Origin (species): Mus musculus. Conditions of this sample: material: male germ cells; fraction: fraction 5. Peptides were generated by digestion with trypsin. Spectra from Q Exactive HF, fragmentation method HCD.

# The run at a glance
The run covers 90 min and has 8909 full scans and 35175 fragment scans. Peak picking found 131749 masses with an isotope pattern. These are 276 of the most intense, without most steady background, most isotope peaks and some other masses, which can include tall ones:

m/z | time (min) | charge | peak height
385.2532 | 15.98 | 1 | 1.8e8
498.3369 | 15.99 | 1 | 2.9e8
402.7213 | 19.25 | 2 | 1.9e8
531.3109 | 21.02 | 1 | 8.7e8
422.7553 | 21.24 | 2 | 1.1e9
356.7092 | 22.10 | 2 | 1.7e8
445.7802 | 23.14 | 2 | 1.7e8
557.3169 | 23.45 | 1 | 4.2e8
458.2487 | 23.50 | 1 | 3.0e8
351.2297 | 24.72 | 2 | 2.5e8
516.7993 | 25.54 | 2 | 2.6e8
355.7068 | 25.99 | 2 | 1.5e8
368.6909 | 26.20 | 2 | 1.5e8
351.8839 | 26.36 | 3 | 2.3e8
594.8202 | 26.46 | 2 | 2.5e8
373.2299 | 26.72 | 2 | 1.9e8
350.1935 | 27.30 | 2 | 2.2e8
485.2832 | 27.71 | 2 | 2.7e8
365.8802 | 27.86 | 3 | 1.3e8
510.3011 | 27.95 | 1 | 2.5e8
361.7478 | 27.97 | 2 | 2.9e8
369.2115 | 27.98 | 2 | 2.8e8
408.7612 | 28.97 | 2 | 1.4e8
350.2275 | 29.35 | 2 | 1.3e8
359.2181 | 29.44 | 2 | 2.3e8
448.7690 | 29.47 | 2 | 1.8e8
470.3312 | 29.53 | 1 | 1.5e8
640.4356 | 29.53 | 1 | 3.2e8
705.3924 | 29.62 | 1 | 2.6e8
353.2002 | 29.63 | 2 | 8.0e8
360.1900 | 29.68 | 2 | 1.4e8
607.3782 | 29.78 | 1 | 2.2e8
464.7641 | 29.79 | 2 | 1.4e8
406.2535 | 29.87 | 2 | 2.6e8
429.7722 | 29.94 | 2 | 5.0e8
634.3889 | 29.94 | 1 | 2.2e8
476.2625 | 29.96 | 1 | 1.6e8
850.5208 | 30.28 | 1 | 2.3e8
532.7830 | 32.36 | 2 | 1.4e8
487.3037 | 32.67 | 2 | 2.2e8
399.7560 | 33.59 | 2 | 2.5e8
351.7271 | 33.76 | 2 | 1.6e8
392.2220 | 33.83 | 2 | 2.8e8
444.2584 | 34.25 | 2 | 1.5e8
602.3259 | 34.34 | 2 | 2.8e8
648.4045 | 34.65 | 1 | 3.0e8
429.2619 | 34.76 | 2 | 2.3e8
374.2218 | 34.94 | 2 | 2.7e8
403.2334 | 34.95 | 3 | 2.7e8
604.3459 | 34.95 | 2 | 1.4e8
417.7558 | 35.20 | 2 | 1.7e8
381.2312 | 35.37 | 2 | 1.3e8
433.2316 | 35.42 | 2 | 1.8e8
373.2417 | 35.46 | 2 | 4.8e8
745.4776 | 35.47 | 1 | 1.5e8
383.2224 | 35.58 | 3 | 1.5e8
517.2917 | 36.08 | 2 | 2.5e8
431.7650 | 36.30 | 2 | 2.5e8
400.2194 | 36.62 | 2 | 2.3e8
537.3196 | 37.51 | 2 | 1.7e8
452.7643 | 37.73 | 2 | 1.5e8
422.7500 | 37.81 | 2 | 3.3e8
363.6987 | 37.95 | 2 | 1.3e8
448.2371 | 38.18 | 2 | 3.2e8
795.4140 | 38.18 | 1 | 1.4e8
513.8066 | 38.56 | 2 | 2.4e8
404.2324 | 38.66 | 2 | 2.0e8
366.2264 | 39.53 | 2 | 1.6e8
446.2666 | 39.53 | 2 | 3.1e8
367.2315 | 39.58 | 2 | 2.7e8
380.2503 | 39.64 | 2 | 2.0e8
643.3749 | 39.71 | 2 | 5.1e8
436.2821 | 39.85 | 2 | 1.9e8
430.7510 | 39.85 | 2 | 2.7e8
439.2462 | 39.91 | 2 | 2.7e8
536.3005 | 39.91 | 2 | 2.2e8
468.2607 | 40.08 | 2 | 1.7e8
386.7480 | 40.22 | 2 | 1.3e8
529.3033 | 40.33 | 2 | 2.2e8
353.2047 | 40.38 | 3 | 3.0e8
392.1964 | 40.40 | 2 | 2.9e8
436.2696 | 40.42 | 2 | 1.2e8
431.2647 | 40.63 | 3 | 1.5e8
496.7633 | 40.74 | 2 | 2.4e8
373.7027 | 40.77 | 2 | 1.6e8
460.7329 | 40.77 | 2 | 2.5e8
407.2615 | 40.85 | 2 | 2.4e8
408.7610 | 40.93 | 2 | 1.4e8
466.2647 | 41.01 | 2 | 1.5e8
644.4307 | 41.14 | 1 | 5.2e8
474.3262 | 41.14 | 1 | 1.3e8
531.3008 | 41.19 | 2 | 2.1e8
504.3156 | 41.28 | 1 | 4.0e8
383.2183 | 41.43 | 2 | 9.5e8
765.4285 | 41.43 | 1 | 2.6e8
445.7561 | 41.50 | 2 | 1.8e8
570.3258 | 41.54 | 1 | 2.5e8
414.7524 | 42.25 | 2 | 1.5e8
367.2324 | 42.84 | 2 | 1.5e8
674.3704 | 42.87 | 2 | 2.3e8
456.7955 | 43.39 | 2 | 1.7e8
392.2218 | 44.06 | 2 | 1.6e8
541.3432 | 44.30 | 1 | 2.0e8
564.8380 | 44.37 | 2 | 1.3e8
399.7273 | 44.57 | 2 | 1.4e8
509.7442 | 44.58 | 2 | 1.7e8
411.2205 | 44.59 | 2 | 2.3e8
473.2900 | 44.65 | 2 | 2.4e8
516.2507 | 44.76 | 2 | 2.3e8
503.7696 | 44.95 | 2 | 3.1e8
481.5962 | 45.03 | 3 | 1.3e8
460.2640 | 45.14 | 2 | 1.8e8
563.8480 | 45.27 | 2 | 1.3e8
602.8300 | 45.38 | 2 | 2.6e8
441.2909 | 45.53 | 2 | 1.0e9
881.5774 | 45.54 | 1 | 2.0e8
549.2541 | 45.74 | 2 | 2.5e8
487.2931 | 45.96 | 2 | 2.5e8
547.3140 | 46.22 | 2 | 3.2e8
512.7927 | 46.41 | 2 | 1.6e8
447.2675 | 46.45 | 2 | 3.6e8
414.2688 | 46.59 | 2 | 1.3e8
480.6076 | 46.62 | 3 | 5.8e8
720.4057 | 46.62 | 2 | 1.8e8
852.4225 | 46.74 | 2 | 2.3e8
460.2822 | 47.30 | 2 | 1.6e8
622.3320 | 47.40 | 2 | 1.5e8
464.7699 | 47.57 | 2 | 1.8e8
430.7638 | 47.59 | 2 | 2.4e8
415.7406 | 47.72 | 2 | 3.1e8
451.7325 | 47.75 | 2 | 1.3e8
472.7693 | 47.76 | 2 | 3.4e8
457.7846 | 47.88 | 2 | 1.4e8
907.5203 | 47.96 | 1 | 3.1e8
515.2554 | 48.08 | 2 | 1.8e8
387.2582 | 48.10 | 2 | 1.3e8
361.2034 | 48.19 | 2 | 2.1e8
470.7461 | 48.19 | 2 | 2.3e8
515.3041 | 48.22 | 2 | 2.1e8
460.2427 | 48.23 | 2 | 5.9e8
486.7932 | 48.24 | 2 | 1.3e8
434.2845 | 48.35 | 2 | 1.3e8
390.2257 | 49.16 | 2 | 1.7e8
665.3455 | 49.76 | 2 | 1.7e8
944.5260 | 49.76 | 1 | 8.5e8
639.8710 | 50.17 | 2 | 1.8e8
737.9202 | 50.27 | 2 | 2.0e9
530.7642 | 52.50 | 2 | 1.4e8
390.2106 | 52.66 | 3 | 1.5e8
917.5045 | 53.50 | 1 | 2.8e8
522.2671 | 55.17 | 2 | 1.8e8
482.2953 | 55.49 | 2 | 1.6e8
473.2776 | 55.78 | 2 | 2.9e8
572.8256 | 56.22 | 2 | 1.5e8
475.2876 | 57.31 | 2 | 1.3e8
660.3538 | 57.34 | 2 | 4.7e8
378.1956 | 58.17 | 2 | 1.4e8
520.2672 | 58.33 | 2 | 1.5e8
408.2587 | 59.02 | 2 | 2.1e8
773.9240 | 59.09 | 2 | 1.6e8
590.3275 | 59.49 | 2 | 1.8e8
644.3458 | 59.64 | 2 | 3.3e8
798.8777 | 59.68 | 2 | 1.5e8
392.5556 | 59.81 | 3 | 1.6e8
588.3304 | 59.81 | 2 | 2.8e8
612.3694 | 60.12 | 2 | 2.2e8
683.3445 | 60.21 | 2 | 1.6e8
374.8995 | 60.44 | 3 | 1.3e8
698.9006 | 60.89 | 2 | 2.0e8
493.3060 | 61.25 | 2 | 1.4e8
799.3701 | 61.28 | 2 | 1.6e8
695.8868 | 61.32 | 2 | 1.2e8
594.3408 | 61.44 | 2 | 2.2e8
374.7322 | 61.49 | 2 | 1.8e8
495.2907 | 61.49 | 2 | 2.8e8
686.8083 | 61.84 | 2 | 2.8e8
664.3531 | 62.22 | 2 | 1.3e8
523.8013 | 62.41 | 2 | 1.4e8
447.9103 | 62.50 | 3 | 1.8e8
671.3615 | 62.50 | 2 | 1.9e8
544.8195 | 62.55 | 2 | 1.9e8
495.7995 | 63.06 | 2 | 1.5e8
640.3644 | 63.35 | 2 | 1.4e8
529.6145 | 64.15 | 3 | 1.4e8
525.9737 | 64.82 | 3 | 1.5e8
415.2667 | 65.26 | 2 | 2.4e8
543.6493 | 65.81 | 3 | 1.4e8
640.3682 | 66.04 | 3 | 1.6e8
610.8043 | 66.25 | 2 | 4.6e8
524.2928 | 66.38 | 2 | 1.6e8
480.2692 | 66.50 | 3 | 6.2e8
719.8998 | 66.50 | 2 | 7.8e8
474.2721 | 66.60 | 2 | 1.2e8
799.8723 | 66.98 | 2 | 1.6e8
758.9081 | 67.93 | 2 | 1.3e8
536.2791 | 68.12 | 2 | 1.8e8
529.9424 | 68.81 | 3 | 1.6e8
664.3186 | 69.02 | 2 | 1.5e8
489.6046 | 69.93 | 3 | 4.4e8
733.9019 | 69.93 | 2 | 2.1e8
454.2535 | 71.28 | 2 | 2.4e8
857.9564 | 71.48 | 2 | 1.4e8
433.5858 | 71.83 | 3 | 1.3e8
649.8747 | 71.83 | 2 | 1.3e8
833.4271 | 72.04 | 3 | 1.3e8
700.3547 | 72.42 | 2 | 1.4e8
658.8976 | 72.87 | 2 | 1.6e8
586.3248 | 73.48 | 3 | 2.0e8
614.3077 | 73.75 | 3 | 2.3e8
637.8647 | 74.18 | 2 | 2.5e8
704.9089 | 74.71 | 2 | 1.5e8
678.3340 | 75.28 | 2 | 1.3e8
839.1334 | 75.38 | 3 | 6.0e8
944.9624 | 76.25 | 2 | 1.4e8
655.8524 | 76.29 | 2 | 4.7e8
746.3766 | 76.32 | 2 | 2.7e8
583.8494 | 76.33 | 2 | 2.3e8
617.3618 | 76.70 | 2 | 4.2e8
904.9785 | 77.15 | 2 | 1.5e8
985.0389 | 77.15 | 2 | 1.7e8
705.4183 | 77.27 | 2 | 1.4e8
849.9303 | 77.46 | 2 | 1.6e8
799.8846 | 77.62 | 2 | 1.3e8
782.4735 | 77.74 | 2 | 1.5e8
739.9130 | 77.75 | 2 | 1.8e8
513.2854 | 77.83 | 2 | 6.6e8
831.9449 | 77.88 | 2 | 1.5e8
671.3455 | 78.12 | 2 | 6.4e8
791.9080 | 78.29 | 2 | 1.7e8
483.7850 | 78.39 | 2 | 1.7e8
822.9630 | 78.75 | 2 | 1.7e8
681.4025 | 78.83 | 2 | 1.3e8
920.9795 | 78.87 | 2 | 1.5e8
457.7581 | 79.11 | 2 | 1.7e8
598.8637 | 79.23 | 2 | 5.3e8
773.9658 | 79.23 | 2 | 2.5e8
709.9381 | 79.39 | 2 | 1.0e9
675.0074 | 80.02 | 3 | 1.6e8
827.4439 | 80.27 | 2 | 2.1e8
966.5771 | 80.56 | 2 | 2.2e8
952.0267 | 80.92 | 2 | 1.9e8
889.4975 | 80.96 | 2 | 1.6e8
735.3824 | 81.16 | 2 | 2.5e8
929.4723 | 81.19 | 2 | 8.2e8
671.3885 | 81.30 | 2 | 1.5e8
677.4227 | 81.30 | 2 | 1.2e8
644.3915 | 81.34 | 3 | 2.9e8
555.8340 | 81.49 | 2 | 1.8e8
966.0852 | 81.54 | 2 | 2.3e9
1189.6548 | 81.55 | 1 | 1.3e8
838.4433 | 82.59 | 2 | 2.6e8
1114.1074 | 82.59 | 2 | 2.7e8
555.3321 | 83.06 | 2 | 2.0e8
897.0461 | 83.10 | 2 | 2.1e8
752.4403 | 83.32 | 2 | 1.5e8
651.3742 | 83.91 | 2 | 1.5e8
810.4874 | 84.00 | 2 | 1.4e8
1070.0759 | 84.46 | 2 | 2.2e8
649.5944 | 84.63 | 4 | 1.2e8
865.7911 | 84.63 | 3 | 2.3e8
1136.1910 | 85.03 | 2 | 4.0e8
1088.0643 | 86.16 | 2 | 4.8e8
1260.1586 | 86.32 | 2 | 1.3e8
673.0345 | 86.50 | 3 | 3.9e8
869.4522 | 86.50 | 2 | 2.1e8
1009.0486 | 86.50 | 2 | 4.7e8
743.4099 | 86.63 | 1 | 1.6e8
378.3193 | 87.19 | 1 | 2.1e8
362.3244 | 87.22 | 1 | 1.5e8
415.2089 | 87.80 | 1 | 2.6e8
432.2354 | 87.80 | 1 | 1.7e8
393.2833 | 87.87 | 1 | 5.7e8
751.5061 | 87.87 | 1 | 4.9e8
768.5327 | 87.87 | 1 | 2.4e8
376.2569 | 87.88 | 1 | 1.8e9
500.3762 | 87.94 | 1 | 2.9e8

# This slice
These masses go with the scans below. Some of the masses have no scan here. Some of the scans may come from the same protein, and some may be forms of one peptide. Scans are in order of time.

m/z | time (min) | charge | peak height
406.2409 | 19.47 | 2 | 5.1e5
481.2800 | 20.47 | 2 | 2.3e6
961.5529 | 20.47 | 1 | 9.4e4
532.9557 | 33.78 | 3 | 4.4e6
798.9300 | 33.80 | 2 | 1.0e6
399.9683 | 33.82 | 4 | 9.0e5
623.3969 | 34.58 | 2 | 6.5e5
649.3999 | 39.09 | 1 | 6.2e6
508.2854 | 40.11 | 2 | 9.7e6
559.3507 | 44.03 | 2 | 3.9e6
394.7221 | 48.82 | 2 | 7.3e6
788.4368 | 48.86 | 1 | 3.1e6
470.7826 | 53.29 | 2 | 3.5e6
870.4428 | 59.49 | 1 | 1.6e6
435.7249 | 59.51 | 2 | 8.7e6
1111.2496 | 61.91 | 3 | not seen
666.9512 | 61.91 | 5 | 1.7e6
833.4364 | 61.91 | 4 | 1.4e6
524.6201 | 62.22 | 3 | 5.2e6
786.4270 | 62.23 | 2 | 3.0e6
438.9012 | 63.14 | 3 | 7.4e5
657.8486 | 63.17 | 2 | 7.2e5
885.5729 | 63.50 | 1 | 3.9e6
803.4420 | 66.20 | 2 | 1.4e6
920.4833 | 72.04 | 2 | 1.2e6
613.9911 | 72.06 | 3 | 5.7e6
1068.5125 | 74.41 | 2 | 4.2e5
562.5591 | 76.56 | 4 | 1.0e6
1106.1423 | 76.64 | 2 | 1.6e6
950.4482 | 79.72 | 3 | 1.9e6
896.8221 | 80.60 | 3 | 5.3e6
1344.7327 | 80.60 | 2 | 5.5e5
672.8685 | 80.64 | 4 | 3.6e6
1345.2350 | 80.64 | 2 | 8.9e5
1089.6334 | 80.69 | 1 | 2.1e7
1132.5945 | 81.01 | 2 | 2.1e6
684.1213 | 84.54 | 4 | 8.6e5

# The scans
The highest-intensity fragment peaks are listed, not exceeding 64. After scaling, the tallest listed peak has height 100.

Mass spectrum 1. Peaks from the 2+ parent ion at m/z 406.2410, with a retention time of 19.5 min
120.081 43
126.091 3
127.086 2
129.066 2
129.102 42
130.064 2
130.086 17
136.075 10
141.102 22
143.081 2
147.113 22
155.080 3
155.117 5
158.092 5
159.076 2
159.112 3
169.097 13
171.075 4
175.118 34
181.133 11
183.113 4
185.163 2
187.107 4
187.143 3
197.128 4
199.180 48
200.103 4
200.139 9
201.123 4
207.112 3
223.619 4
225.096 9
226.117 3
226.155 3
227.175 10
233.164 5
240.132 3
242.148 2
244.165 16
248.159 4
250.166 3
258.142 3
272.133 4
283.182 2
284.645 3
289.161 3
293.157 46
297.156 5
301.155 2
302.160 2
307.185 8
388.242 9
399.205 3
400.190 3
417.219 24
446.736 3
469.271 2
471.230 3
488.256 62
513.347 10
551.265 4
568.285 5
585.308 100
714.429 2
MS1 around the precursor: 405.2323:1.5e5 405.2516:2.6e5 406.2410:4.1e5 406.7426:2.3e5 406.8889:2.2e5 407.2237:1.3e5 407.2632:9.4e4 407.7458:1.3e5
ID: LLPAQNR, 99%
Matched peaks: 585.308 -> y5, 488.256 -> y4, 199.180 -> a2, 293.157 -> y5(2+), 175.118 -> y1, 417.219 -> y3, 141.102 -> int. PA-CO, 169.097 -> int. PA, 227.175 -> b2, 297.156 -> int. PAQ, 158.092 -> y1-NH3, 568.285 -> y5-NH3, 272.133 -> y2-NH3, 200.103 -> int. AQ, 471.230 -> y4-NH3, 289.161 -> y2, 400.190 -> y3-NH3, 399.205 -> y3-H2O, 284.645 -> y5-NH3(2+)

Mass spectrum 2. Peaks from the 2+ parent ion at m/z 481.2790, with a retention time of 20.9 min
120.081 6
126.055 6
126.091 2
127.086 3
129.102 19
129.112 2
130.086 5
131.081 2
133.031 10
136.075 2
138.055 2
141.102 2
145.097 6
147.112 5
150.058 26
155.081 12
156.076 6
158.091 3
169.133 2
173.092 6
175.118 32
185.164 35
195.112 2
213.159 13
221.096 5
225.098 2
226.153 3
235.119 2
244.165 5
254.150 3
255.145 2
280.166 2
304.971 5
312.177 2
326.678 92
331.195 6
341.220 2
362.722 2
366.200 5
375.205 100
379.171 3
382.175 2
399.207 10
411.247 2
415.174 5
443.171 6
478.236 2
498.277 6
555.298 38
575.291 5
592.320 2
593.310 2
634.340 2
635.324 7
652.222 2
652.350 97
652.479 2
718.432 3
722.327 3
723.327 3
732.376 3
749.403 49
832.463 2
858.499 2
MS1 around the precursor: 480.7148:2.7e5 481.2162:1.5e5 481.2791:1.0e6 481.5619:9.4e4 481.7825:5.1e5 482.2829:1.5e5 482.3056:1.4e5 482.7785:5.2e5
ID: VLPPGVSHR, 99%
Matched peaks: 375.205 -> y7(2+), 652.350 -> y6, 326.678 -> y6(2+), 749.403 -> y7, 555.298 -> y5, 185.164 -> a2, 175.118 -> y1, 213.159 -> b2, 155.081 -> int. PG, 399.207 -> y3, 635.324 -> y6-NH3, 498.277 -> y4, 575.291 -> int. PPGVSH, 366.200 -> y7-H2O(2+), 158.091 -> y1-NH3, 127.086 -> int. PG-CO, 732.376 -> y7-NH3, 254.150 -> int. PGV, 478.236 -> int. PGVSH, 634.340 -> y6-H2O, 195.112 -> int. PP, 312.177 -> y2, 129.112 -> Imm-R, 225.098 -> int. SH

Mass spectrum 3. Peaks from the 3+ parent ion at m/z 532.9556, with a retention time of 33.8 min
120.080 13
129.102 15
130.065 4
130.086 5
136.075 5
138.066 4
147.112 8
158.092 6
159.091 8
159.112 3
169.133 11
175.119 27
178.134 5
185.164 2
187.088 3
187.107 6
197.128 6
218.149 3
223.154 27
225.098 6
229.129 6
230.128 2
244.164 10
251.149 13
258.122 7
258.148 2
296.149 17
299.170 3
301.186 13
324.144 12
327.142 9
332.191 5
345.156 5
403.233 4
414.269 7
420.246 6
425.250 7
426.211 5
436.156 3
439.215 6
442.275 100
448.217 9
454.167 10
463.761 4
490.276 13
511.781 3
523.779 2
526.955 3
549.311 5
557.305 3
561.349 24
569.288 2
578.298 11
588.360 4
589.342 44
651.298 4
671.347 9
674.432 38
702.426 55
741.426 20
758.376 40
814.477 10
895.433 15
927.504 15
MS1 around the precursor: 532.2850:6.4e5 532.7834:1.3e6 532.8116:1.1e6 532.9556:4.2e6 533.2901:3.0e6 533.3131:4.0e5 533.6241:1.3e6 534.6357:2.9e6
ID: RVFSVIHSNDPVAR, 99%
Matched peaks: 442.275 -> y4, 702.426 -> b6, 589.342 -> b5, 758.376 -> y7, 674.432 -> a6, 223.154 -> int. IH-CO, 175.119 -> y1, 561.349 -> a5, 895.433 -> y8, 120.080 -> b2-NH3(2+), 490.276 -> b4, 251.149 -> int. IH, 578.298 -> b10(2+), 169.133 -> int. PV-CO, 454.167 -> int. HSND, 448.217 -> y8(2+), 671.347 -> y6, 425.250 -> y4-NH3, 420.246 -> b7(2+), 439.215 -> y8-H2O(2+), 225.098 -> int. HS, 158.092 -> y1-NH3, 229.129 -> y2-NH3, 197.128 -> int. PV, 187.107 -> int. SV, 463.761 -> b8(2+), 526.955 -> parent-H2O(3+), 159.112 -> int. SV-CO, 557.305 -> y5, 511.781 -> b9-H2O(2+), 569.288 -> b10-H2O(2+)

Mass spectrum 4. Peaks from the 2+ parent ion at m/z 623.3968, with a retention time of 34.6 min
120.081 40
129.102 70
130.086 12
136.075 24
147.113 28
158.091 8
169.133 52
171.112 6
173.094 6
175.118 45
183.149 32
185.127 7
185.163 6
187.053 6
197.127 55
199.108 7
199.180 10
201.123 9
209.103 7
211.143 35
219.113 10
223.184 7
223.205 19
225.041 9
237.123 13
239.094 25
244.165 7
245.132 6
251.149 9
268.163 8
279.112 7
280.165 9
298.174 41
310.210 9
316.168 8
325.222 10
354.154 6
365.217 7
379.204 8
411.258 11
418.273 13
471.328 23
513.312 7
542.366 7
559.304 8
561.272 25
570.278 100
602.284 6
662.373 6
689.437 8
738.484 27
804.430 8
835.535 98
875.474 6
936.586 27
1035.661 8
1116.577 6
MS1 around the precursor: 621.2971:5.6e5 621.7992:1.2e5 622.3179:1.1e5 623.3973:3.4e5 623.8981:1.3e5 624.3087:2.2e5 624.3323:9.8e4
ID: IPVTPPVAPVKK, 99%
Matched peaks: 835.535 -> y8, 129.102 -> y1-H2O, 298.174 -> int. PVT, 211.143 -> b2, 183.149 -> a2, 147.113 -> y1, 738.484 -> y7, 936.586 -> y9, 471.328 -> y4, 418.273 -> y8(2+), 130.086 -> y1-NH3, 411.258 -> b4, 325.222 -> int. PVK, 280.165 -> int. PVT-H2O, 310.210 -> b3, 1035.661 -> y10, 268.163 -> int. PVA, 365.217 -> int. PPVA, 542.366 -> y5

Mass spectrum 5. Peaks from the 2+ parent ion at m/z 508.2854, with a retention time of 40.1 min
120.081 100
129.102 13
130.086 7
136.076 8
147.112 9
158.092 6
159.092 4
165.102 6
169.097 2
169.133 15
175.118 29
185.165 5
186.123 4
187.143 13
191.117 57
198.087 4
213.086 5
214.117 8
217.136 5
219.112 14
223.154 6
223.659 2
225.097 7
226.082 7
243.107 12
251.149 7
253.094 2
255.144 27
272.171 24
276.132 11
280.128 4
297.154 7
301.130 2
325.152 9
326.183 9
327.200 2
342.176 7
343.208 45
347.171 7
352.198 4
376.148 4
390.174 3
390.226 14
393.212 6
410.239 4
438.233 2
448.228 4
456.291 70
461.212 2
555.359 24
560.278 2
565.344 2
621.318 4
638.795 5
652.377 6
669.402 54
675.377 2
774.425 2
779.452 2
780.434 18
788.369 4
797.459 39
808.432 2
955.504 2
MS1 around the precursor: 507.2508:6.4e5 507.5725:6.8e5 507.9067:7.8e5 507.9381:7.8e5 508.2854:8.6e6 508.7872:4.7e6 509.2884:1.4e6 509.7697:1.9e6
ID: AFQNVIAPR, 99%
Matched peaks: 120.081 -> Imm-F, 456.291 -> y4, 191.117 -> a2, 669.402 -> y6, 343.208 -> y3, 797.459 -> y7, 175.118 -> y1, 255.144 -> y2-NH3, 272.171 -> y2, 555.359 -> y5, 780.434 -> y7-NH3, 219.112 -> b2, 243.107 -> int. QN, 276.132 -> int. FQ, 326.183 -> y3-NH3, 214.117 -> int. NV, 347.171 -> b3, 342.176 -> int. QNV, 158.092 -> y1-NH3, 652.377 -> y6-NH3, 186.123 -> int. NV-CO, 390.174 -> int. FQN, 560.278 -> b5, 327.200 -> int. NVI, 461.212 -> b4, 169.097 -> int. AP

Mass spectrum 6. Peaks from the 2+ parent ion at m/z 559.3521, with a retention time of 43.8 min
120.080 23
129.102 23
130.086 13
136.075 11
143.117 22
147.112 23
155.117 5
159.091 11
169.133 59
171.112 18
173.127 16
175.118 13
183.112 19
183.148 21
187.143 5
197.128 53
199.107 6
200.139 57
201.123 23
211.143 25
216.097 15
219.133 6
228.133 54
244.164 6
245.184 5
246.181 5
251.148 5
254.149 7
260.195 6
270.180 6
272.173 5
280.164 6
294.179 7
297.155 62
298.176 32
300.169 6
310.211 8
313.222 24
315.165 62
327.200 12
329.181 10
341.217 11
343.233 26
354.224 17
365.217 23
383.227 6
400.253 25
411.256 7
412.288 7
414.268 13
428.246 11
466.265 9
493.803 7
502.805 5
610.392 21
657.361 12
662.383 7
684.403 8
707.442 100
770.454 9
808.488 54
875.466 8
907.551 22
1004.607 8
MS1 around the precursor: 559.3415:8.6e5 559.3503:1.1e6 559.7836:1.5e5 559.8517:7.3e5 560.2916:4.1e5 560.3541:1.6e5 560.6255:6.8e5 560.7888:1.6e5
Against scan 4, the neutral mass is about 128.09 Da lighter. The peaks in common include scan 4's b2, b3, b4 and y1. Shifted by that mass, divided by the ion's charge: that scan's y4 to 343.233 (y3 here), y5 to 414.268 (y4 here), y7 to 610.392 (y6 here), y8 to 707.442 (y7 here), y8(2+) to 354.224 (y7(2+) here).
ID: IPVTPPVAPVK, 99%
Matched peaks: 707.442 -> y7, 808.488 -> y8, 298.176 -> int. PVT, 343.233 -> y3, 211.143 -> b2, 129.102 -> y1-H2O, 365.217 -> int. PPVA, 147.112 -> y1, 907.551 -> y9, 610.392 -> y6, 183.148 -> a2, 354.224 -> y7(2+), 414.268 -> y4, 130.086 -> y1-NH3, 310.211 -> b3, 1004.607 -> y10, 411.256 -> b4, 493.803 -> y10-H2O(2+), 294.179 -> int. PPV, 280.164 -> int. PVT-H2O, 502.805 -> y10(2+), 246.181 -> y2

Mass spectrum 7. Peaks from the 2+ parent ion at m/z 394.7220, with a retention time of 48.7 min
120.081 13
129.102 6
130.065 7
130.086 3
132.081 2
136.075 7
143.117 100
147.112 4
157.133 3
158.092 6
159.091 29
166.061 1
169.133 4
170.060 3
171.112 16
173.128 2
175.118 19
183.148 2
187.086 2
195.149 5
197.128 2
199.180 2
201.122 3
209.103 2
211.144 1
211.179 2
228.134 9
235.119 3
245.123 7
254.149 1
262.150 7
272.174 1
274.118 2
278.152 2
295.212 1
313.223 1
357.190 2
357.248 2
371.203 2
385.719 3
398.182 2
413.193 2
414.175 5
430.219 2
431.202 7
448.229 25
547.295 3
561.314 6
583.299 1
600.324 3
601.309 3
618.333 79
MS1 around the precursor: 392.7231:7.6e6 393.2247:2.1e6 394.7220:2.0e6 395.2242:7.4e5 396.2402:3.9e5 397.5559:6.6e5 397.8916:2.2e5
ID: GIGLWSR, 95%
Matched peaks: 143.117 -> a2, 618.333 -> y5, 159.091 -> Imm-W, 448.229 -> y3, 175.118 -> y1, 171.112 -> b2, 228.134 -> b3, 262.150 -> y2, 245.123 -> y2-NH3, 431.202 -> y3-NH3, 561.314 -> y4, 158.092 -> y1-NH3, 600.324 -> y5-H2O, 601.309 -> y5-NH3, 385.719 -> parent-H2O(2+), 357.190 -> int. GLW, 274.118 -> int. WS, 430.219 -> y3-H2O

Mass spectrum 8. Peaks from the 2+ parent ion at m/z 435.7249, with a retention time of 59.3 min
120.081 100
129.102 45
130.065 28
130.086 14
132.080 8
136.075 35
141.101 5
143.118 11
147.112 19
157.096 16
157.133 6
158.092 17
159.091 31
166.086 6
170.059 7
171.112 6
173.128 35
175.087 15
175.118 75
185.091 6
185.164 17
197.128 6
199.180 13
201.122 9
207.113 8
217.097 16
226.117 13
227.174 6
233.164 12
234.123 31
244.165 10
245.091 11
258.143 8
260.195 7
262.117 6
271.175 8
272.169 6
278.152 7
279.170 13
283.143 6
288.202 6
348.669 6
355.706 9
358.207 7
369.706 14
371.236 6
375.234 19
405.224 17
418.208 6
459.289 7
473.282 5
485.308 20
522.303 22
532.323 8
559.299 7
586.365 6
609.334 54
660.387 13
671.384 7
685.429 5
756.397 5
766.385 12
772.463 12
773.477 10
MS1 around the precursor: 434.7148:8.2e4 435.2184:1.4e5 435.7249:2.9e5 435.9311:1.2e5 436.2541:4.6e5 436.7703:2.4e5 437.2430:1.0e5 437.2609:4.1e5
ID: NFSFSLR, 99%
Matched peaks: 120.081 -> Imm-F, 175.118 -> y1, 609.334 -> y5, 234.123 -> a2, 522.303 -> y4, 375.234 -> y3, 158.092 -> y1-NH3, 245.091 -> b2-NH3, 271.175 -> y2-NH3, 358.207 -> y3-NH3, 262.117 -> b2, 288.202 -> y2, 756.397 -> y6

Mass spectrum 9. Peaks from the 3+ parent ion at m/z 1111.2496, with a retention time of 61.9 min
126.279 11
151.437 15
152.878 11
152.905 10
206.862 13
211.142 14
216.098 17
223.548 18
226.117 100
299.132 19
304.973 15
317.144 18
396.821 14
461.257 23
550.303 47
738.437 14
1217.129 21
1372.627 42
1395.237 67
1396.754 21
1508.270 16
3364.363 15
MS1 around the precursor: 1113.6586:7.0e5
ID: QSTPQPLFSTSSSEIPLPESLHTKPNVRPR picked at isotope +1, 60%
Matched peaks: 1395.237 -> y25(2+), 299.132 -> b3-H2O, 317.144 -> b3, 216.098 -> b2, 738.437 -> y6

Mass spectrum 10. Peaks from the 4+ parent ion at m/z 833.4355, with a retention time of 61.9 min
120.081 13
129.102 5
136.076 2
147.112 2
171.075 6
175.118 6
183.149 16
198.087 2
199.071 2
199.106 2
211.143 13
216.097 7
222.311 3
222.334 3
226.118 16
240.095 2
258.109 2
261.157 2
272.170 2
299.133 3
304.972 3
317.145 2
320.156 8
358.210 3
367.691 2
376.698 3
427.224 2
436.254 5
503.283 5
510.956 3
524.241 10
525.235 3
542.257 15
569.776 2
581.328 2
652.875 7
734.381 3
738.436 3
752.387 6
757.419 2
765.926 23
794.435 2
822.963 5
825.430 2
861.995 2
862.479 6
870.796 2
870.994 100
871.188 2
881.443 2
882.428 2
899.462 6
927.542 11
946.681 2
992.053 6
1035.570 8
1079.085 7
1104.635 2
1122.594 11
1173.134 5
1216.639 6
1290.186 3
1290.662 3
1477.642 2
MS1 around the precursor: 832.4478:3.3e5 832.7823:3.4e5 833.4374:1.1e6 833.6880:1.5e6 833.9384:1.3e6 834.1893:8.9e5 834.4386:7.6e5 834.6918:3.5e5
ID: QSTPQPLFSTSSSEIPLPESLHTKPNVRPR, 99%
Matched peaks: 870.994 -> y15(2+), 765.926 -> y13(2+), 183.149 -> int. PL-CO, 226.118 -> int. PQ, 542.257 -> b5, 120.081 -> Imm-F, 211.143 -> int. PL, 927.542 -> y16(2+), 1122.594 -> y20(2+), 524.241 -> b5-H2O, 1035.570 -> y18(2+), 216.097 -> b2, 1079.085 -> y19(2+), 652.875 -> y11(2+), 752.387 -> b7, 175.118 -> y1, 992.053 -> y17(2+), 899.462 -> b8, 862.479 -> y15-NH3(2+), 1216.639 -> y22(2+), 436.254 -> int. PQPL, 1173.134 -> y21(2+), 734.381 -> b7-H2O, 525.235 -> b5-NH3, 738.436 -> y6, 358.210 -> int. PLF, 1290.186 -> y23(2+), 299.133 -> b3-H2O, 510.956 -> y13(3+), 272.170 -> y2, 881.443 -> b8-H2O, 757.419 -> y13-NH3(2+), 261.157 -> int. LF, 317.145 -> b3, 198.087 -> b2-H2O, 199.071 -> b2-NH3, 861.995 -> y15-H2O(2+), 1104.635 -> y9, 199.106 -> int. TP, 882.428 -> b8-NH3

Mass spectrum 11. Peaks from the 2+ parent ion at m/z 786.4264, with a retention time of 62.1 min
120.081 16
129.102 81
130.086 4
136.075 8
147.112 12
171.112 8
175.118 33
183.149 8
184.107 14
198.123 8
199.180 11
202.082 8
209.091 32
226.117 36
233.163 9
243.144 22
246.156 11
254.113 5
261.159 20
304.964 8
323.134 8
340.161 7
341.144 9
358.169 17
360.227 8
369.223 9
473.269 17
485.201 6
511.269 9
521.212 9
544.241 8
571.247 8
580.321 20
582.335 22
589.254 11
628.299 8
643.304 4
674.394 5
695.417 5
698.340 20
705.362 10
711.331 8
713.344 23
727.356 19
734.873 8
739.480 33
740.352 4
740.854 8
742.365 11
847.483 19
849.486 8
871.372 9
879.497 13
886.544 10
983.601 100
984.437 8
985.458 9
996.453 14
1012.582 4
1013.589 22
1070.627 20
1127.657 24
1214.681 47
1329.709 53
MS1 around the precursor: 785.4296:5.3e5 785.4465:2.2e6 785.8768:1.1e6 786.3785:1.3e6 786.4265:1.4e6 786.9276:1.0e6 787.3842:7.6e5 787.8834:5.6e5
ID: NKDSGSPFPAAVILR, 99%
Matched peaks: 983.601 -> y9, 1329.709 -> y13, 1214.681 -> y12, 226.117 -> b2-NH3, 739.480 -> y7, 175.118 -> y1, 1127.657 -> y11, 243.144 -> b2, 1070.627 -> y10, 358.169 -> b3, 120.081 -> Imm-F, 589.254 -> b6, 886.544 -> y8, 341.144 -> b3-NH3, 171.112 -> int. AV, 984.437 -> b10-NH3, 571.247 -> b6-H2O, 340.161 -> b3-H2O, 485.201 -> b5-NH3

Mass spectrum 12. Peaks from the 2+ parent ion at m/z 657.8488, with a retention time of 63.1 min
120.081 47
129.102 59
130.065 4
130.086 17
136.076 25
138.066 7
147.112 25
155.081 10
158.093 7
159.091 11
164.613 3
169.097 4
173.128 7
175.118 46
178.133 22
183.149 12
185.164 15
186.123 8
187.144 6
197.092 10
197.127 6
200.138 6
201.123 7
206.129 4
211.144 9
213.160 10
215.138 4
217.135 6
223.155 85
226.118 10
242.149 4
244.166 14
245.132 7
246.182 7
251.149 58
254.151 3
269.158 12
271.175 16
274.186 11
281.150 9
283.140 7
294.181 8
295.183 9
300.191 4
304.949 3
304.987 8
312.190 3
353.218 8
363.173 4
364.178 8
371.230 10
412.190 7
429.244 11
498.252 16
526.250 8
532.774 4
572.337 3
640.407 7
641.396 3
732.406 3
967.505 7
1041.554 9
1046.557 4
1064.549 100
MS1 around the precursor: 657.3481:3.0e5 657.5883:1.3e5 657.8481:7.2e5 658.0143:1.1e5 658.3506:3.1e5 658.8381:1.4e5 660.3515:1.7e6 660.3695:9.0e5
ID: HLPGAFFLGAER, 90%
Matched peaks: 1064.549 -> y10, 223.155 -> a2, 251.149 -> b2, 120.081 -> Imm-F, 175.118 -> y1, 183.149 -> int. LP-CO, 155.081 -> int. PG, 226.118 -> int. PGA, 211.144 -> int. LP, 158.093 -> y1-NH3, 967.505 -> y9, 242.149 -> int. LGA, 532.774 -> y10(2+)

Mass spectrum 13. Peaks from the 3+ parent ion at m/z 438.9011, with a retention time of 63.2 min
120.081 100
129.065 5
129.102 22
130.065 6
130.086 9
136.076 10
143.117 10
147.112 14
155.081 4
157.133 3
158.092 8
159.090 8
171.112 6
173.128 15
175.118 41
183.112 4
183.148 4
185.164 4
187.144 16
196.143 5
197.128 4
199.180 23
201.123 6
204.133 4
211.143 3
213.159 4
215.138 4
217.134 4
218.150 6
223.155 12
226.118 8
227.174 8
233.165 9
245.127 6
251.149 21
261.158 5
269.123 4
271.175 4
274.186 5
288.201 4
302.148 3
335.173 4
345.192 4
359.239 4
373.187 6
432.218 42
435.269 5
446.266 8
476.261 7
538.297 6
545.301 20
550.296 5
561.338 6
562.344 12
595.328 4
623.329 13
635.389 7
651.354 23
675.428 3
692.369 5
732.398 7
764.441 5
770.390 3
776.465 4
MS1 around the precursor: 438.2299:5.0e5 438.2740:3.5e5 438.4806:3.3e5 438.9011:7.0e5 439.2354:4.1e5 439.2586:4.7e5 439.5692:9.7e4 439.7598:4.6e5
ID: HLPGAFFLGAER, 99%
Matched peaks: 120.081 -> Imm-F, 432.218 -> y4, 175.118 -> y1, 251.149 -> b2, 545.301 -> y5, 623.329 -> b6, 223.155 -> a2, 143.117 -> int. LG-CO, 233.165 -> int. FL-CO, 158.092 -> y1-NH3, 226.118 -> int. PGA, 476.261 -> b5, 171.112 -> int. LG, 373.187 -> int. PGAF, 692.369 -> y6, 261.158 -> int. FL, 129.065 -> int. GA, 183.148 -> int. LP-CO, 595.328 -> a6, 155.081 -> int. PG, 211.143 -> int. LP, 770.390 -> b7

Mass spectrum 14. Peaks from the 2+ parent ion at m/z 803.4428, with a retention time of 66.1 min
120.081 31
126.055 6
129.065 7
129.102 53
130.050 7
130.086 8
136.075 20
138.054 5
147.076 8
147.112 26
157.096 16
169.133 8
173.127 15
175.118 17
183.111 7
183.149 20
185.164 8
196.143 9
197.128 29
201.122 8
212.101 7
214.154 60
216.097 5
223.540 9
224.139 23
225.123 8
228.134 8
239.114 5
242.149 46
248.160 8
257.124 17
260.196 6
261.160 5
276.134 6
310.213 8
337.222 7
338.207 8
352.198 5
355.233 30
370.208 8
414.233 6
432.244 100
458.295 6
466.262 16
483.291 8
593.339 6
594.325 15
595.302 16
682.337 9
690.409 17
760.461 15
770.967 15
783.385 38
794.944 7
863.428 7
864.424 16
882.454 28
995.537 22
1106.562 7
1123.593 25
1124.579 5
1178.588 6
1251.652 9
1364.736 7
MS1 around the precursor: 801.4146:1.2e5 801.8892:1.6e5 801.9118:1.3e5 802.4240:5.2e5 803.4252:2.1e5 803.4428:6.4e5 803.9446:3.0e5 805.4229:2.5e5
ID: QLLQQLVTSYPSTK, 99%
Matched peaks: 432.244 -> y4, 214.154 -> a2, 129.102 -> y1-H2O, 242.149 -> b2, 783.385 -> y7, 355.233 -> b3, 882.454 -> y8, 147.112 -> y1, 1123.593 -> y10, 224.139 -> b2-H2O, 995.537 -> y9, 136.075 -> Imm-Y, 257.124 -> int. QQ, 595.302 -> y5, 466.262 -> b4-NH3, 594.325 -> b5-NH3, 173.127 -> int. VT-CO, 682.337 -> y6, 1251.652 -> y11, 130.086 -> y1-NH3, 248.160 -> y2, 225.123 -> b2-NH3, 338.207 -> b3-NH3, 370.208 -> int. LQQ, 483.291 -> b4, 201.122 -> int. VT, 1364.736 -> y12, 1106.562 -> y10-NH3, 183.111 -> int. VT-H2O, 337.222 -> b3-H2O, 593.339 -> b5-H2O, 414.233 -> y4-H2O

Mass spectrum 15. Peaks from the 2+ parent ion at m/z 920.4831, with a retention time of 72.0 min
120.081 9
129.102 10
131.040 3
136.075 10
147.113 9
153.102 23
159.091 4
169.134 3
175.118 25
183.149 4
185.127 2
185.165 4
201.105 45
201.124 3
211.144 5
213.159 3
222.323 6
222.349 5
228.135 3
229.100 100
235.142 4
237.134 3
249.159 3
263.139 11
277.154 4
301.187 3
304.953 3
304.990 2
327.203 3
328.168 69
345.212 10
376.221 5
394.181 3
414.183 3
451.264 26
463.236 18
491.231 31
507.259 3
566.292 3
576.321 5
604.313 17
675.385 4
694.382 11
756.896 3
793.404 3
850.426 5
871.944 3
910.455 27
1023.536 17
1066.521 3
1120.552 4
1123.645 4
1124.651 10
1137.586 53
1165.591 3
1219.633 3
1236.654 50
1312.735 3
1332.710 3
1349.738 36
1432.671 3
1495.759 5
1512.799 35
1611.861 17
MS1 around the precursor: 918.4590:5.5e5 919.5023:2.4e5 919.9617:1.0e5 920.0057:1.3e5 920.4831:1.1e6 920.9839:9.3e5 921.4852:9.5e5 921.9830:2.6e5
ID: PMVYLVNLSEKDYIR, 99%
Matched peaks: 229.100 -> b2, 328.168 -> b3, 1137.586 -> y9, 1236.654 -> y10, 201.105 -> a2, 1349.738 -> y11, 1512.799 -> y12, 491.231 -> b4, 910.455 -> y7, 451.264 -> y3, 175.118 -> y1, 463.236 -> a4, 604.313 -> b5, 1023.536 -> y8, 1611.861 -> y13, 263.139 -> int. VY, 694.382 -> y5, 136.075 -> Imm-Y, 376.221 -> int. VYL, 576.321 -> a5, 235.142 -> int. VY-CO, 1120.552 -> y9-NH3, 185.165 -> int. LV-CO, 277.154 -> int. YL, 566.292 -> y4, 1219.633 -> y10-NH3, 327.203 -> int. LVN, 213.159 -> int. LV, 201.124 -> int. LS, 1332.710 -> y11-NH3, 228.135 -> int. NL, 249.159 -> int. YL-CO, 507.259 -> int. MVYL

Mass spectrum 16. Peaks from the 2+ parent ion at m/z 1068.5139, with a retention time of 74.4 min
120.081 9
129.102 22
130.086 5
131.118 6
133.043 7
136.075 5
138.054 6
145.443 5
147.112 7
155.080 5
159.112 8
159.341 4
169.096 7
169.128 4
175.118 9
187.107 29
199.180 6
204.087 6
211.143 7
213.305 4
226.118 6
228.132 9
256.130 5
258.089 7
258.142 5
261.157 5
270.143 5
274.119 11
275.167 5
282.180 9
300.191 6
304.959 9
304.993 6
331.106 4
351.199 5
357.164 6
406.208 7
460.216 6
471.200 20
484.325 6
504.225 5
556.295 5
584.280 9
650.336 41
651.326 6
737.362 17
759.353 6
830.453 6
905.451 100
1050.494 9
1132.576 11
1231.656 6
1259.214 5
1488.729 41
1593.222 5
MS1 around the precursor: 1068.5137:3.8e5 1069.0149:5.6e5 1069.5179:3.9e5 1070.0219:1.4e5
ID: SVLC(+57.02)STPC(+57.02)VNIPASPFMQK, 99%
Matched peaks: 905.451 -> y8, 650.336 -> y5, 1488.729 -> y13, 187.107 -> b2, 129.102 -> y1-H2O, 471.200 -> int. PC(+57.02)VN, 737.362 -> y6, 274.119 -> int. LC(+57.02), 1132.576 -> y10, 282.180 -> b3-H2O, 120.081 -> Imm-F, 584.280 -> int. PC(+57.02)VNI, 228.132 -> int. NI, 159.112 -> a2, 147.112 -> y1, 258.089 -> int. PC(+57.02), 211.143 -> int. IP, 133.043 -> Imm-C(cam), 406.208 -> y3, 169.096 -> b2-H2O, 300.191 -> b3, 460.216 -> b4, 258.142 -> y2-NH3, 275.167 -> y2, 504.225 -> int. PFMQ, 256.130 -> int. PAS, 130.086 -> y1-NH3

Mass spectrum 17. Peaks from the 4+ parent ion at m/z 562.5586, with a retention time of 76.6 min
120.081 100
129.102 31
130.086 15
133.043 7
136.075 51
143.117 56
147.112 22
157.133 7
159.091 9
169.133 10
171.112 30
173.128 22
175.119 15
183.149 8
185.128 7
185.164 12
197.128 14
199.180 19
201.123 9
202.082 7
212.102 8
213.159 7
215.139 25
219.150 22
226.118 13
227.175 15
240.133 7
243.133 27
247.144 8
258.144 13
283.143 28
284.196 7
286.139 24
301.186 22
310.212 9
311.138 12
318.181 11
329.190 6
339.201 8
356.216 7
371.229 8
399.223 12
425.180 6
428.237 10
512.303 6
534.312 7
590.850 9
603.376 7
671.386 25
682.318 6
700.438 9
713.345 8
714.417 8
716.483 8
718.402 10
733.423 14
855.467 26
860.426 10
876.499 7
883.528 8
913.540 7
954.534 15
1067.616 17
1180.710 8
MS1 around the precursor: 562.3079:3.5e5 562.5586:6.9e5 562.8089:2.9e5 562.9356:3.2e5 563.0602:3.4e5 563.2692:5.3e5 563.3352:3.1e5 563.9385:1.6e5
ID: AVFYNSVN(+0.98)GIILVHDLTNKK picked at isotope +1, 90%
Matched peaks: 120.081 -> Imm-F, 143.117 -> a2, 136.075 -> Imm-Y, 129.102 -> y1-H2O, 171.112 -> b2, 283.143 -> int. FY-CO, 855.467 -> y7, 215.139 -> int. LT, 286.139 -> int. N(+0.98)GI, 147.112 -> y1, 219.150 -> int. VF-CO, 199.180 -> int. II-CO, 1067.616 -> y9, 130.086 -> y1-NH3, 954.534 -> y8, 227.175 -> int. II, 733.423 -> y13(2+), 197.128 -> int. LT-H2O, 185.164 -> int. LV-CO, 399.223 -> int. N(+0.98)GII, 311.138 -> int. FY, 318.181 -> b3, 718.402 -> y6, 428.237 -> y7(2+), 590.850 -> y10(2+), 1180.710 -> y10, 247.144 -> int. VF, 202.082 -> int. NS, 213.159 -> int. LV, 284.196 -> int. GII, 534.312 -> y9(2+), 603.376 -> y5, 682.318 -> b6, 425.180 -> int. FYN

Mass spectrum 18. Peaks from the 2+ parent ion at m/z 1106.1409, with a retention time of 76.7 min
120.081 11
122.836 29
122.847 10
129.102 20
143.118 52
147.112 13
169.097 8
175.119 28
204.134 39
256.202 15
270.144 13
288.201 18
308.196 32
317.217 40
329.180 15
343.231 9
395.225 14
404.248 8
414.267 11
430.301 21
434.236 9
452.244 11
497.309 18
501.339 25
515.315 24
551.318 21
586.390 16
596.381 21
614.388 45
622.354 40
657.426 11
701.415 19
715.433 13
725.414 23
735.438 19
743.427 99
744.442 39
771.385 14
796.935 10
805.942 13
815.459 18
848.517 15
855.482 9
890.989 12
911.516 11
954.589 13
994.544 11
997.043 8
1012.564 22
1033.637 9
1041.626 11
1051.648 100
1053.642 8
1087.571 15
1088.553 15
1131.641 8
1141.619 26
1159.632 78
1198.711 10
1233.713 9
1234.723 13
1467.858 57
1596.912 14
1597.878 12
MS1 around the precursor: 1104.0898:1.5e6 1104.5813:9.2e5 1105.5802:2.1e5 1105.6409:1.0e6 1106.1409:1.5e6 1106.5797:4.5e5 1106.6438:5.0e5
ID: KGETPLKVANSPTMVNLLLGK picked at isotope +1, 35%; else LQSRPAVPPAPGPGQLTLRVR picked at isotope +1, 10%
Matched peaks, taking the likeliest candidate: 317.217 -> y3, 204.134 -> y2, 430.301 -> y4, 129.102 -> y1-H2O, 147.112 -> y1, 890.989 -> b17(2+), 657.426 -> y6, 169.097 -> b2-NH3

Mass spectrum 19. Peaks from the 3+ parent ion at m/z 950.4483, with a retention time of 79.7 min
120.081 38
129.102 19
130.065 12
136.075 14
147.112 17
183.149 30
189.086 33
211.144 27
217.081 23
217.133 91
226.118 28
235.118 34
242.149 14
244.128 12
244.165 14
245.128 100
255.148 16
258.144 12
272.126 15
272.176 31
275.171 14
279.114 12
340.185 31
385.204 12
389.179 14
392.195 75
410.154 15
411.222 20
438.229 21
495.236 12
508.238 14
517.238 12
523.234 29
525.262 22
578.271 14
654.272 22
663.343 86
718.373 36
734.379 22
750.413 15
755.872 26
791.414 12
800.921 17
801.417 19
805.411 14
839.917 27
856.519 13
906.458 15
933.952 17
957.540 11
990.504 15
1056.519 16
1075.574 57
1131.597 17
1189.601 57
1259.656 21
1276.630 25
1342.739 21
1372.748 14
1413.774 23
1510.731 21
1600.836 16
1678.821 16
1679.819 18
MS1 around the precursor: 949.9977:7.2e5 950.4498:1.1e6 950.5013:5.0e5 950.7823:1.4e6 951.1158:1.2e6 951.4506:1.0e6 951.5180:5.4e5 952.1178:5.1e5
ID: SEPFFMMISTPAPHSPWTAAPQYQK, 99%
Matched peaks: 663.343 -> y5, 392.195 -> int. PFF, 1189.601 -> y10, 120.081 -> Imm-F, 189.086 -> a2, 523.234 -> int. PFFM, 226.118 -> int. TAA-H2O, 839.917 -> y15(2+), 755.872 -> y13(2+), 1276.630 -> y11, 217.081 -> b2, 734.379 -> y6, 654.272 -> int. PFFMM, 438.229 -> y3, 1510.731 -> y13, 129.102 -> y1-H2O, 1679.819 -> y15 iso1, 933.952 -> y17(2+), 147.112 -> y1, 1678.821 -> y15, 906.458 -> y8, 410.154 -> int. FMM, 990.504 -> y18(2+), 805.411 -> y7, 136.075 -> Imm-Y, 389.179 -> int. PQY, 275.171 -> y2, 258.144 -> y2-NH3, 517.238 -> int. PQYQ, 244.128 -> int. TAA

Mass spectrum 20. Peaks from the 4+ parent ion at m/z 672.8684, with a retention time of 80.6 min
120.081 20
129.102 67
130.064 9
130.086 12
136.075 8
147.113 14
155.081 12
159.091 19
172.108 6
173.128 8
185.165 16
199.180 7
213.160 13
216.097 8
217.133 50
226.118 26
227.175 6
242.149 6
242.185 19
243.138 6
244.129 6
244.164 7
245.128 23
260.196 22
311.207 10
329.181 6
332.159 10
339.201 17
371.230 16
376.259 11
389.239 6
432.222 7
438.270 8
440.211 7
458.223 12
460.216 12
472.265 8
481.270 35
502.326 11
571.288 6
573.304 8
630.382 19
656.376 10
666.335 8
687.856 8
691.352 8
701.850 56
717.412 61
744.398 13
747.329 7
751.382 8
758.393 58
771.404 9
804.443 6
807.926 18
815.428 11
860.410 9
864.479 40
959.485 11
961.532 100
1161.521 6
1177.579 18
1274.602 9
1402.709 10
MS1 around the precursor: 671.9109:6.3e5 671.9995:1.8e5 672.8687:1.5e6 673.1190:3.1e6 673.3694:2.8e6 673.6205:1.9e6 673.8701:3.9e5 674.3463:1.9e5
ID: IKEWVDKYDPGALVIPFSGALELK, 99%
Matched peaks: 961.532 -> y9, 129.102 -> y1-H2O, 717.412 -> y7, 758.393 -> b13(2+), 701.850 -> b12(2+), 217.133 -> int. PF-CO, 864.479 -> y8, 481.270 -> y9(2+), 226.118 -> int. PGA, 245.128 -> int. PF, 260.196 -> y2, 120.081 -> Imm-F, 242.185 -> b2, 159.091 -> Imm-W, 630.382 -> y6, 807.926 -> b14(2+), 1177.579 -> b9, 339.201 -> int. PGAL, 371.230 -> b3, 185.165 -> int. LV-CO, 147.113 -> y1, 213.160 -> int. LV, 130.086 -> y1-NH3, 155.081 -> int. PG, 460.216 -> int. PFSGA, 502.326 -> y4, 656.376 -> b5, 1402.709 -> b12, 332.159 -> int. PFS, 771.404 -> b6, 216.097 -> int. SGA, 136.075 -> Imm-Y, 438.270 -> int. PGALV, 666.335 -> b11(2+), 472.265 -> y9-H2O(2+), 573.304 -> int. PFSGAL, 389.239 -> y3, 329.181 -> int. SGAL, 244.129 -> int. DK, 242.149 -> int. GAL

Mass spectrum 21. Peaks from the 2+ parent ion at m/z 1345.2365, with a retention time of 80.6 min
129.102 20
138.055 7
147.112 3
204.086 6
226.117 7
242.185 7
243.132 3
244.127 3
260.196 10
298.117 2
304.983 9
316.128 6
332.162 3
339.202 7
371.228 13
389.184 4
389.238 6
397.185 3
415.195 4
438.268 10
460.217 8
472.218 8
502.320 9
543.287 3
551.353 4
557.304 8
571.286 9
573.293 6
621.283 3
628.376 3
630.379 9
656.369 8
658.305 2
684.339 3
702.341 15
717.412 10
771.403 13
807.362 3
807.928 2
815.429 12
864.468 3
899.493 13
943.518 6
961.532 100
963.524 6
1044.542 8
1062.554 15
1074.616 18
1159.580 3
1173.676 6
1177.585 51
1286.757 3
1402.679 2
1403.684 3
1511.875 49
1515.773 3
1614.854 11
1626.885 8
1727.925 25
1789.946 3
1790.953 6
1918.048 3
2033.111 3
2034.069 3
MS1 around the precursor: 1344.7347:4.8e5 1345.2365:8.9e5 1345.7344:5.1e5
ID: IKEWVDKYDPGALVIPFSGALELK picked at isotope +1, 99%
Matched peaks: 961.532 -> y9, 1177.585 -> b9, 1511.875 -> y15, 1727.925 -> b15, 129.102 -> y1-H2O, 1074.616 -> y10, 1062.554 -> b8, 771.403 -> b6, 371.228 -> b3, 899.493 -> b7, 1614.854 -> b14, 717.412 -> y7, 438.268 -> int. PGALV, 260.196 -> y2, 630.379 -> y6, 502.320 -> y4, 460.217 -> int. PFSGA, 1626.885 -> y16, 557.304 -> b4, 1044.542 -> b8-H2O, 656.369 -> b5, 242.185 -> b2, 226.117 -> int. PGA, 339.202 -> int. PGAL, 389.238 -> y3, 1173.676 -> y11, 943.518 -> y9-H2O, 316.128 -> int. EW, 1790.953 -> y17 iso1, 551.353 -> int. PGALVI, 415.195 -> int. EWV, 1515.773 -> b13, 1286.757 -> y12, 628.376 -> a5, 1789.946 -> y17, 864.468 -> y8, 244.127 -> int. DK, 1403.684 -> b12 iso1, 147.112 -> y1, 1159.580 -> b9-H2O, 1918.048 -> y18, 543.287 -> int. KEWV, 2033.111 -> y19, 243.132 -> int. LE, 397.185 -> int. EWV-H2O, 1402.679 -> b12, 298.117 -> int. EW-H2O, 807.928 -> b14(2+)

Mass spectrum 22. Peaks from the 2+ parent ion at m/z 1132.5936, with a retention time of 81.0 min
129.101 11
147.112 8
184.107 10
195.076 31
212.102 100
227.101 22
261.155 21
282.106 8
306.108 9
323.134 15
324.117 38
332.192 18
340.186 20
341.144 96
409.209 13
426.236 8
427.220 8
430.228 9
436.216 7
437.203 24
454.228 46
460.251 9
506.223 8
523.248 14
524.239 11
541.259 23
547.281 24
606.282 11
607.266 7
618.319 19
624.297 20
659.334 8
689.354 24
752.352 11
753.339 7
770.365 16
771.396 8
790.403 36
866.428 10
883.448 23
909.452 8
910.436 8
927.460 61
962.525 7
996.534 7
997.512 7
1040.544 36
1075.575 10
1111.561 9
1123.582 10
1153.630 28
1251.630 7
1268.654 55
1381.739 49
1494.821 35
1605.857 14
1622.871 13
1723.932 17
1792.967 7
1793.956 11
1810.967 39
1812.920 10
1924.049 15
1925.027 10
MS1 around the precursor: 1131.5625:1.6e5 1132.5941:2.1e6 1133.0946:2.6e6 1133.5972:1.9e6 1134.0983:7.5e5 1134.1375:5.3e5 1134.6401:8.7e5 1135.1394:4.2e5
ID: NPELSTQLIDIIHTAASQANK, 99%
Matched peaks: 212.102 -> b2, 341.144 -> b3, 927.460 -> y9, 1268.654 -> y12, 1381.739 -> y13, 454.228 -> b4, 1810.967 -> y17, 324.117 -> b3-NH3, 790.403 -> y8, 1040.544 -> y10, 1494.821 -> y14, 195.076 -> b2-NH3, 1153.630 -> y11, 437.203 -> b4-NH3, 689.354 -> y7, 547.281 -> y5, 541.259 -> b5, 883.448 -> b8, 227.101 -> int. PE, 261.155 -> y2, 624.297 -> b6-H2O, 340.186 -> int. PEL, 618.319 -> y6, 332.192 -> y3, 1723.932 -> y16, 770.365 -> b7, 323.134 -> b3-H2O, 1924.049 -> y18, 1605.857 -> y15-NH3, 523.248 -> b5-H2O, 1622.871 -> y15, 129.101 -> y1-H2O, 752.352 -> b7-H2O, 524.239 -> b5-NH3, 1123.582 -> parent-H2O(2+), 184.107 -> a2, 1075.575 -> y20(2+), 866.428 -> b8-NH3, 430.228 -> int. LSTQ, 1111.561 -> b10, 460.251 -> y4, 426.236 -> a4, 909.452 -> y9-H2O, 147.112 -> y1, 427.220 -> int. PELS, 910.436 -> y9-NH3, 996.534 -> b9, 962.525 -> y18(2+), 1251.630 -> y12-NH3, 436.216 -> b4-H2O, 753.339 -> b7-NH3

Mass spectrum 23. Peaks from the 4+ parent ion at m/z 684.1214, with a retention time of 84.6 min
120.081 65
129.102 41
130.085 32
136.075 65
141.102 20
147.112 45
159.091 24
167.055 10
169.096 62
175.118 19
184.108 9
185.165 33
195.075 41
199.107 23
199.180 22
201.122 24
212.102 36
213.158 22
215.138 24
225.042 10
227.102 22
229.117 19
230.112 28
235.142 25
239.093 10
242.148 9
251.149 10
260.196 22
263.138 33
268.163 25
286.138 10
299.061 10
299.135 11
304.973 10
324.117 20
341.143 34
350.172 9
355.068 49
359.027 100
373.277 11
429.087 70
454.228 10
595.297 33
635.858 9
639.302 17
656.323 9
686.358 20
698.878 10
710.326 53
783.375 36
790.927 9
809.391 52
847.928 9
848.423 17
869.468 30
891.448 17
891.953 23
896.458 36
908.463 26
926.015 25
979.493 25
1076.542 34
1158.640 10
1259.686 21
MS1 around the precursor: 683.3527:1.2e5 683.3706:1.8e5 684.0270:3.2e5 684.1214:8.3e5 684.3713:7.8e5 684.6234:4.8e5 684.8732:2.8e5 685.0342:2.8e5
Relative to scan 22, this peptide measures about 469.28 Da heavier. Shared peaks include that scan's b2, b3, b4 and y1. Shifted by that mass: scan 22's y7 to 1158.640 (y11 here), y8 to 1259.686 (y12 here).
ID: NPELSTQLIDIIHTAASQANKDLLK, 90%
Matched peaks: 147.112 -> y1, 195.075 -> b2-NH3, 129.102 -> y1-H2O, 212.102 -> b2, 341.143 -> b3, 130.085 -> y1-NH3, 869.468 -> y16(2+), 230.112 -> int. AAS, 926.015 -> y17(2+), 260.196 -> y2, 1259.686 -> y12, 324.117 -> b3-NH3, 373.277 -> y3, 698.878 -> y13(2+), 1158.640 -> y11, 454.228 -> b4, 184.108 -> a2, 656.323 -> int. PELSTQ

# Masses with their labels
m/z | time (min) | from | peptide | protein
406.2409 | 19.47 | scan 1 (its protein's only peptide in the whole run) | LLPAQNR | Apc (rests on one peptide)
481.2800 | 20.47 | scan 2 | VLPPGVSHR | Mdc1
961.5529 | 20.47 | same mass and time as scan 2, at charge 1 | VLPPGVSHR | Mdc1
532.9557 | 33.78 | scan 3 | RVFSVIHSNDPVAR | Ints7
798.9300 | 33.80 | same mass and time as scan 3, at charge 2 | RVFSVIHSNDPVAR | Ints7
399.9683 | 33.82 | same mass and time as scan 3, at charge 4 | RVFSVIHSNDPVAR | Ints7
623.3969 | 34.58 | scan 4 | IPVTPPVAPVKK | Mdc1
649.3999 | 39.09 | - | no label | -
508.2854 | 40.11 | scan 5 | AFQNVIAPR | Gns
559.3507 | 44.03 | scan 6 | IPVTPPVAPVK | Mdc1
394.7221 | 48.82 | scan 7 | GIGLWSR | Mdc1
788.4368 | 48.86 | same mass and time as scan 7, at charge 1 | GIGLWSR | Mdc1
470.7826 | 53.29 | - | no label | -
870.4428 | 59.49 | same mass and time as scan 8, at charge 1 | NFSFSLR | Mdc1
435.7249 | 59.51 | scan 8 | NFSFSLR | Mdc1
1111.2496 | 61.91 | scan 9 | QSTPQPLFSTSSSEIPLPESLHTKPNVRPR picked at isotope +1 (uncertain) | Mdc1, if the peptide is right
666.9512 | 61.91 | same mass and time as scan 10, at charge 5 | QSTPQPLFSTSSSEIPLPESLHTKPNVRPR | Mdc1
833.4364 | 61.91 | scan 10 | QSTPQPLFSTSSSEIPLPESLHTKPNVRPR | Mdc1
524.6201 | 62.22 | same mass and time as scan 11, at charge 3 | NKDSGSPFPAAVILR | Pbk
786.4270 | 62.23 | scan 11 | NKDSGSPFPAAVILR | Pbk
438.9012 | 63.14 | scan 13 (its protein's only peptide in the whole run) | HLPGAFFLGAER | Zcchc3 (rests on one peptide)
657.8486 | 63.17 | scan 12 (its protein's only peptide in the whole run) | HLPGAFFLGAER | Zcchc3 (rests on one peptide)
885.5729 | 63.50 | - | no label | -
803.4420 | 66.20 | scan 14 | QLLQQLVTSYPSTK | Ints7
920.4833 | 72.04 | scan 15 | PMVYLVNLSEKDYIR | Ola1
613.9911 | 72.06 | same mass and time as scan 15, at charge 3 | PMVYLVNLSEKDYIR | Ola1
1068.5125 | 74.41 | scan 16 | SVLC(+57.02)STPC(+57.02)VNIPASPFMQK | Pbk
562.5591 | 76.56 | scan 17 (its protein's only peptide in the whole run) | AVFYNSVN(+0.98)GIILVHDLTNKK picked at isotope +1 | Rabl3 (rests on one peptide)
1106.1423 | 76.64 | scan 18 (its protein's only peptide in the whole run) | KGETPLKVANSPTMVNLLLGK picked at isotope +1 (only a guess) | Ankrd11, if the peptide is right (rests on one peptide)
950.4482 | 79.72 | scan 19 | SEPFFMMISTPAPHSPWTAAPQYQK | Gns
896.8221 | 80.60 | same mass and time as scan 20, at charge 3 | IKEWVDKYDPGALVIPFSGALELK | Ola1
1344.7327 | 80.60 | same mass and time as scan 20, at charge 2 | IKEWVDKYDPGALVIPFSGALELK | Ola1
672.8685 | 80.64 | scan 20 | IKEWVDKYDPGALVIPFSGALELK | Ola1
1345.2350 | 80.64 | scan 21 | IKEWVDKYDPGALVIPFSGALELK picked at isotope +1 | Ola1
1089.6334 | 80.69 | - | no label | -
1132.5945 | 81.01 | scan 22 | NPELSTQLIDIIHTAASQANK | Tex10
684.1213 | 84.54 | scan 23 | NPELSTQLIDIIHTAASQANKDLLK | Tex10

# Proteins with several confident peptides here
- Scans 2, 4, 6, 7, 8 and 10: 6 peptides of Mediator of DNA damage checkpoint protein 1 (Mdc1, Q5PSV9). These scans cover residues 106-114, 322-333, 410-416, 980-1009 and 1596-1602 of its 1707 residues. Scan 9 may belong here too.
- Scans 3 and 14: 2 peptides of Integrator complex subunit 7 (Ints7, Q7TQK1). These scans cover residues 106-119 and 216-229 of its 966 residues.
- Scans 5 and 19: 2 peptides of N-acetylglucosamine-6-sulfatase (Gns, Q8BFR4). These scans cover residues 214-247 of its 544 residues.
- Scans 11 and 16: 2 peptides of Lymphokine-activated killer T-cell-originated protein kinase (Pbk, Q9JJ78). These scans cover residues 18-36 and 130-144 of its 330 residues.
- Scans 15, 20 and 21: 2 peptides of Obg-like ATPase 1 (Ola1, Q9CZ30). These scans cover residues 224-238 and 247-270 of its 396 residues.
- Scans 22 and 23: 2 peptides of Testis-expressed protein 10 (Tex10, Q3URQ0). These scans cover residues 565-589 of its 928 residues.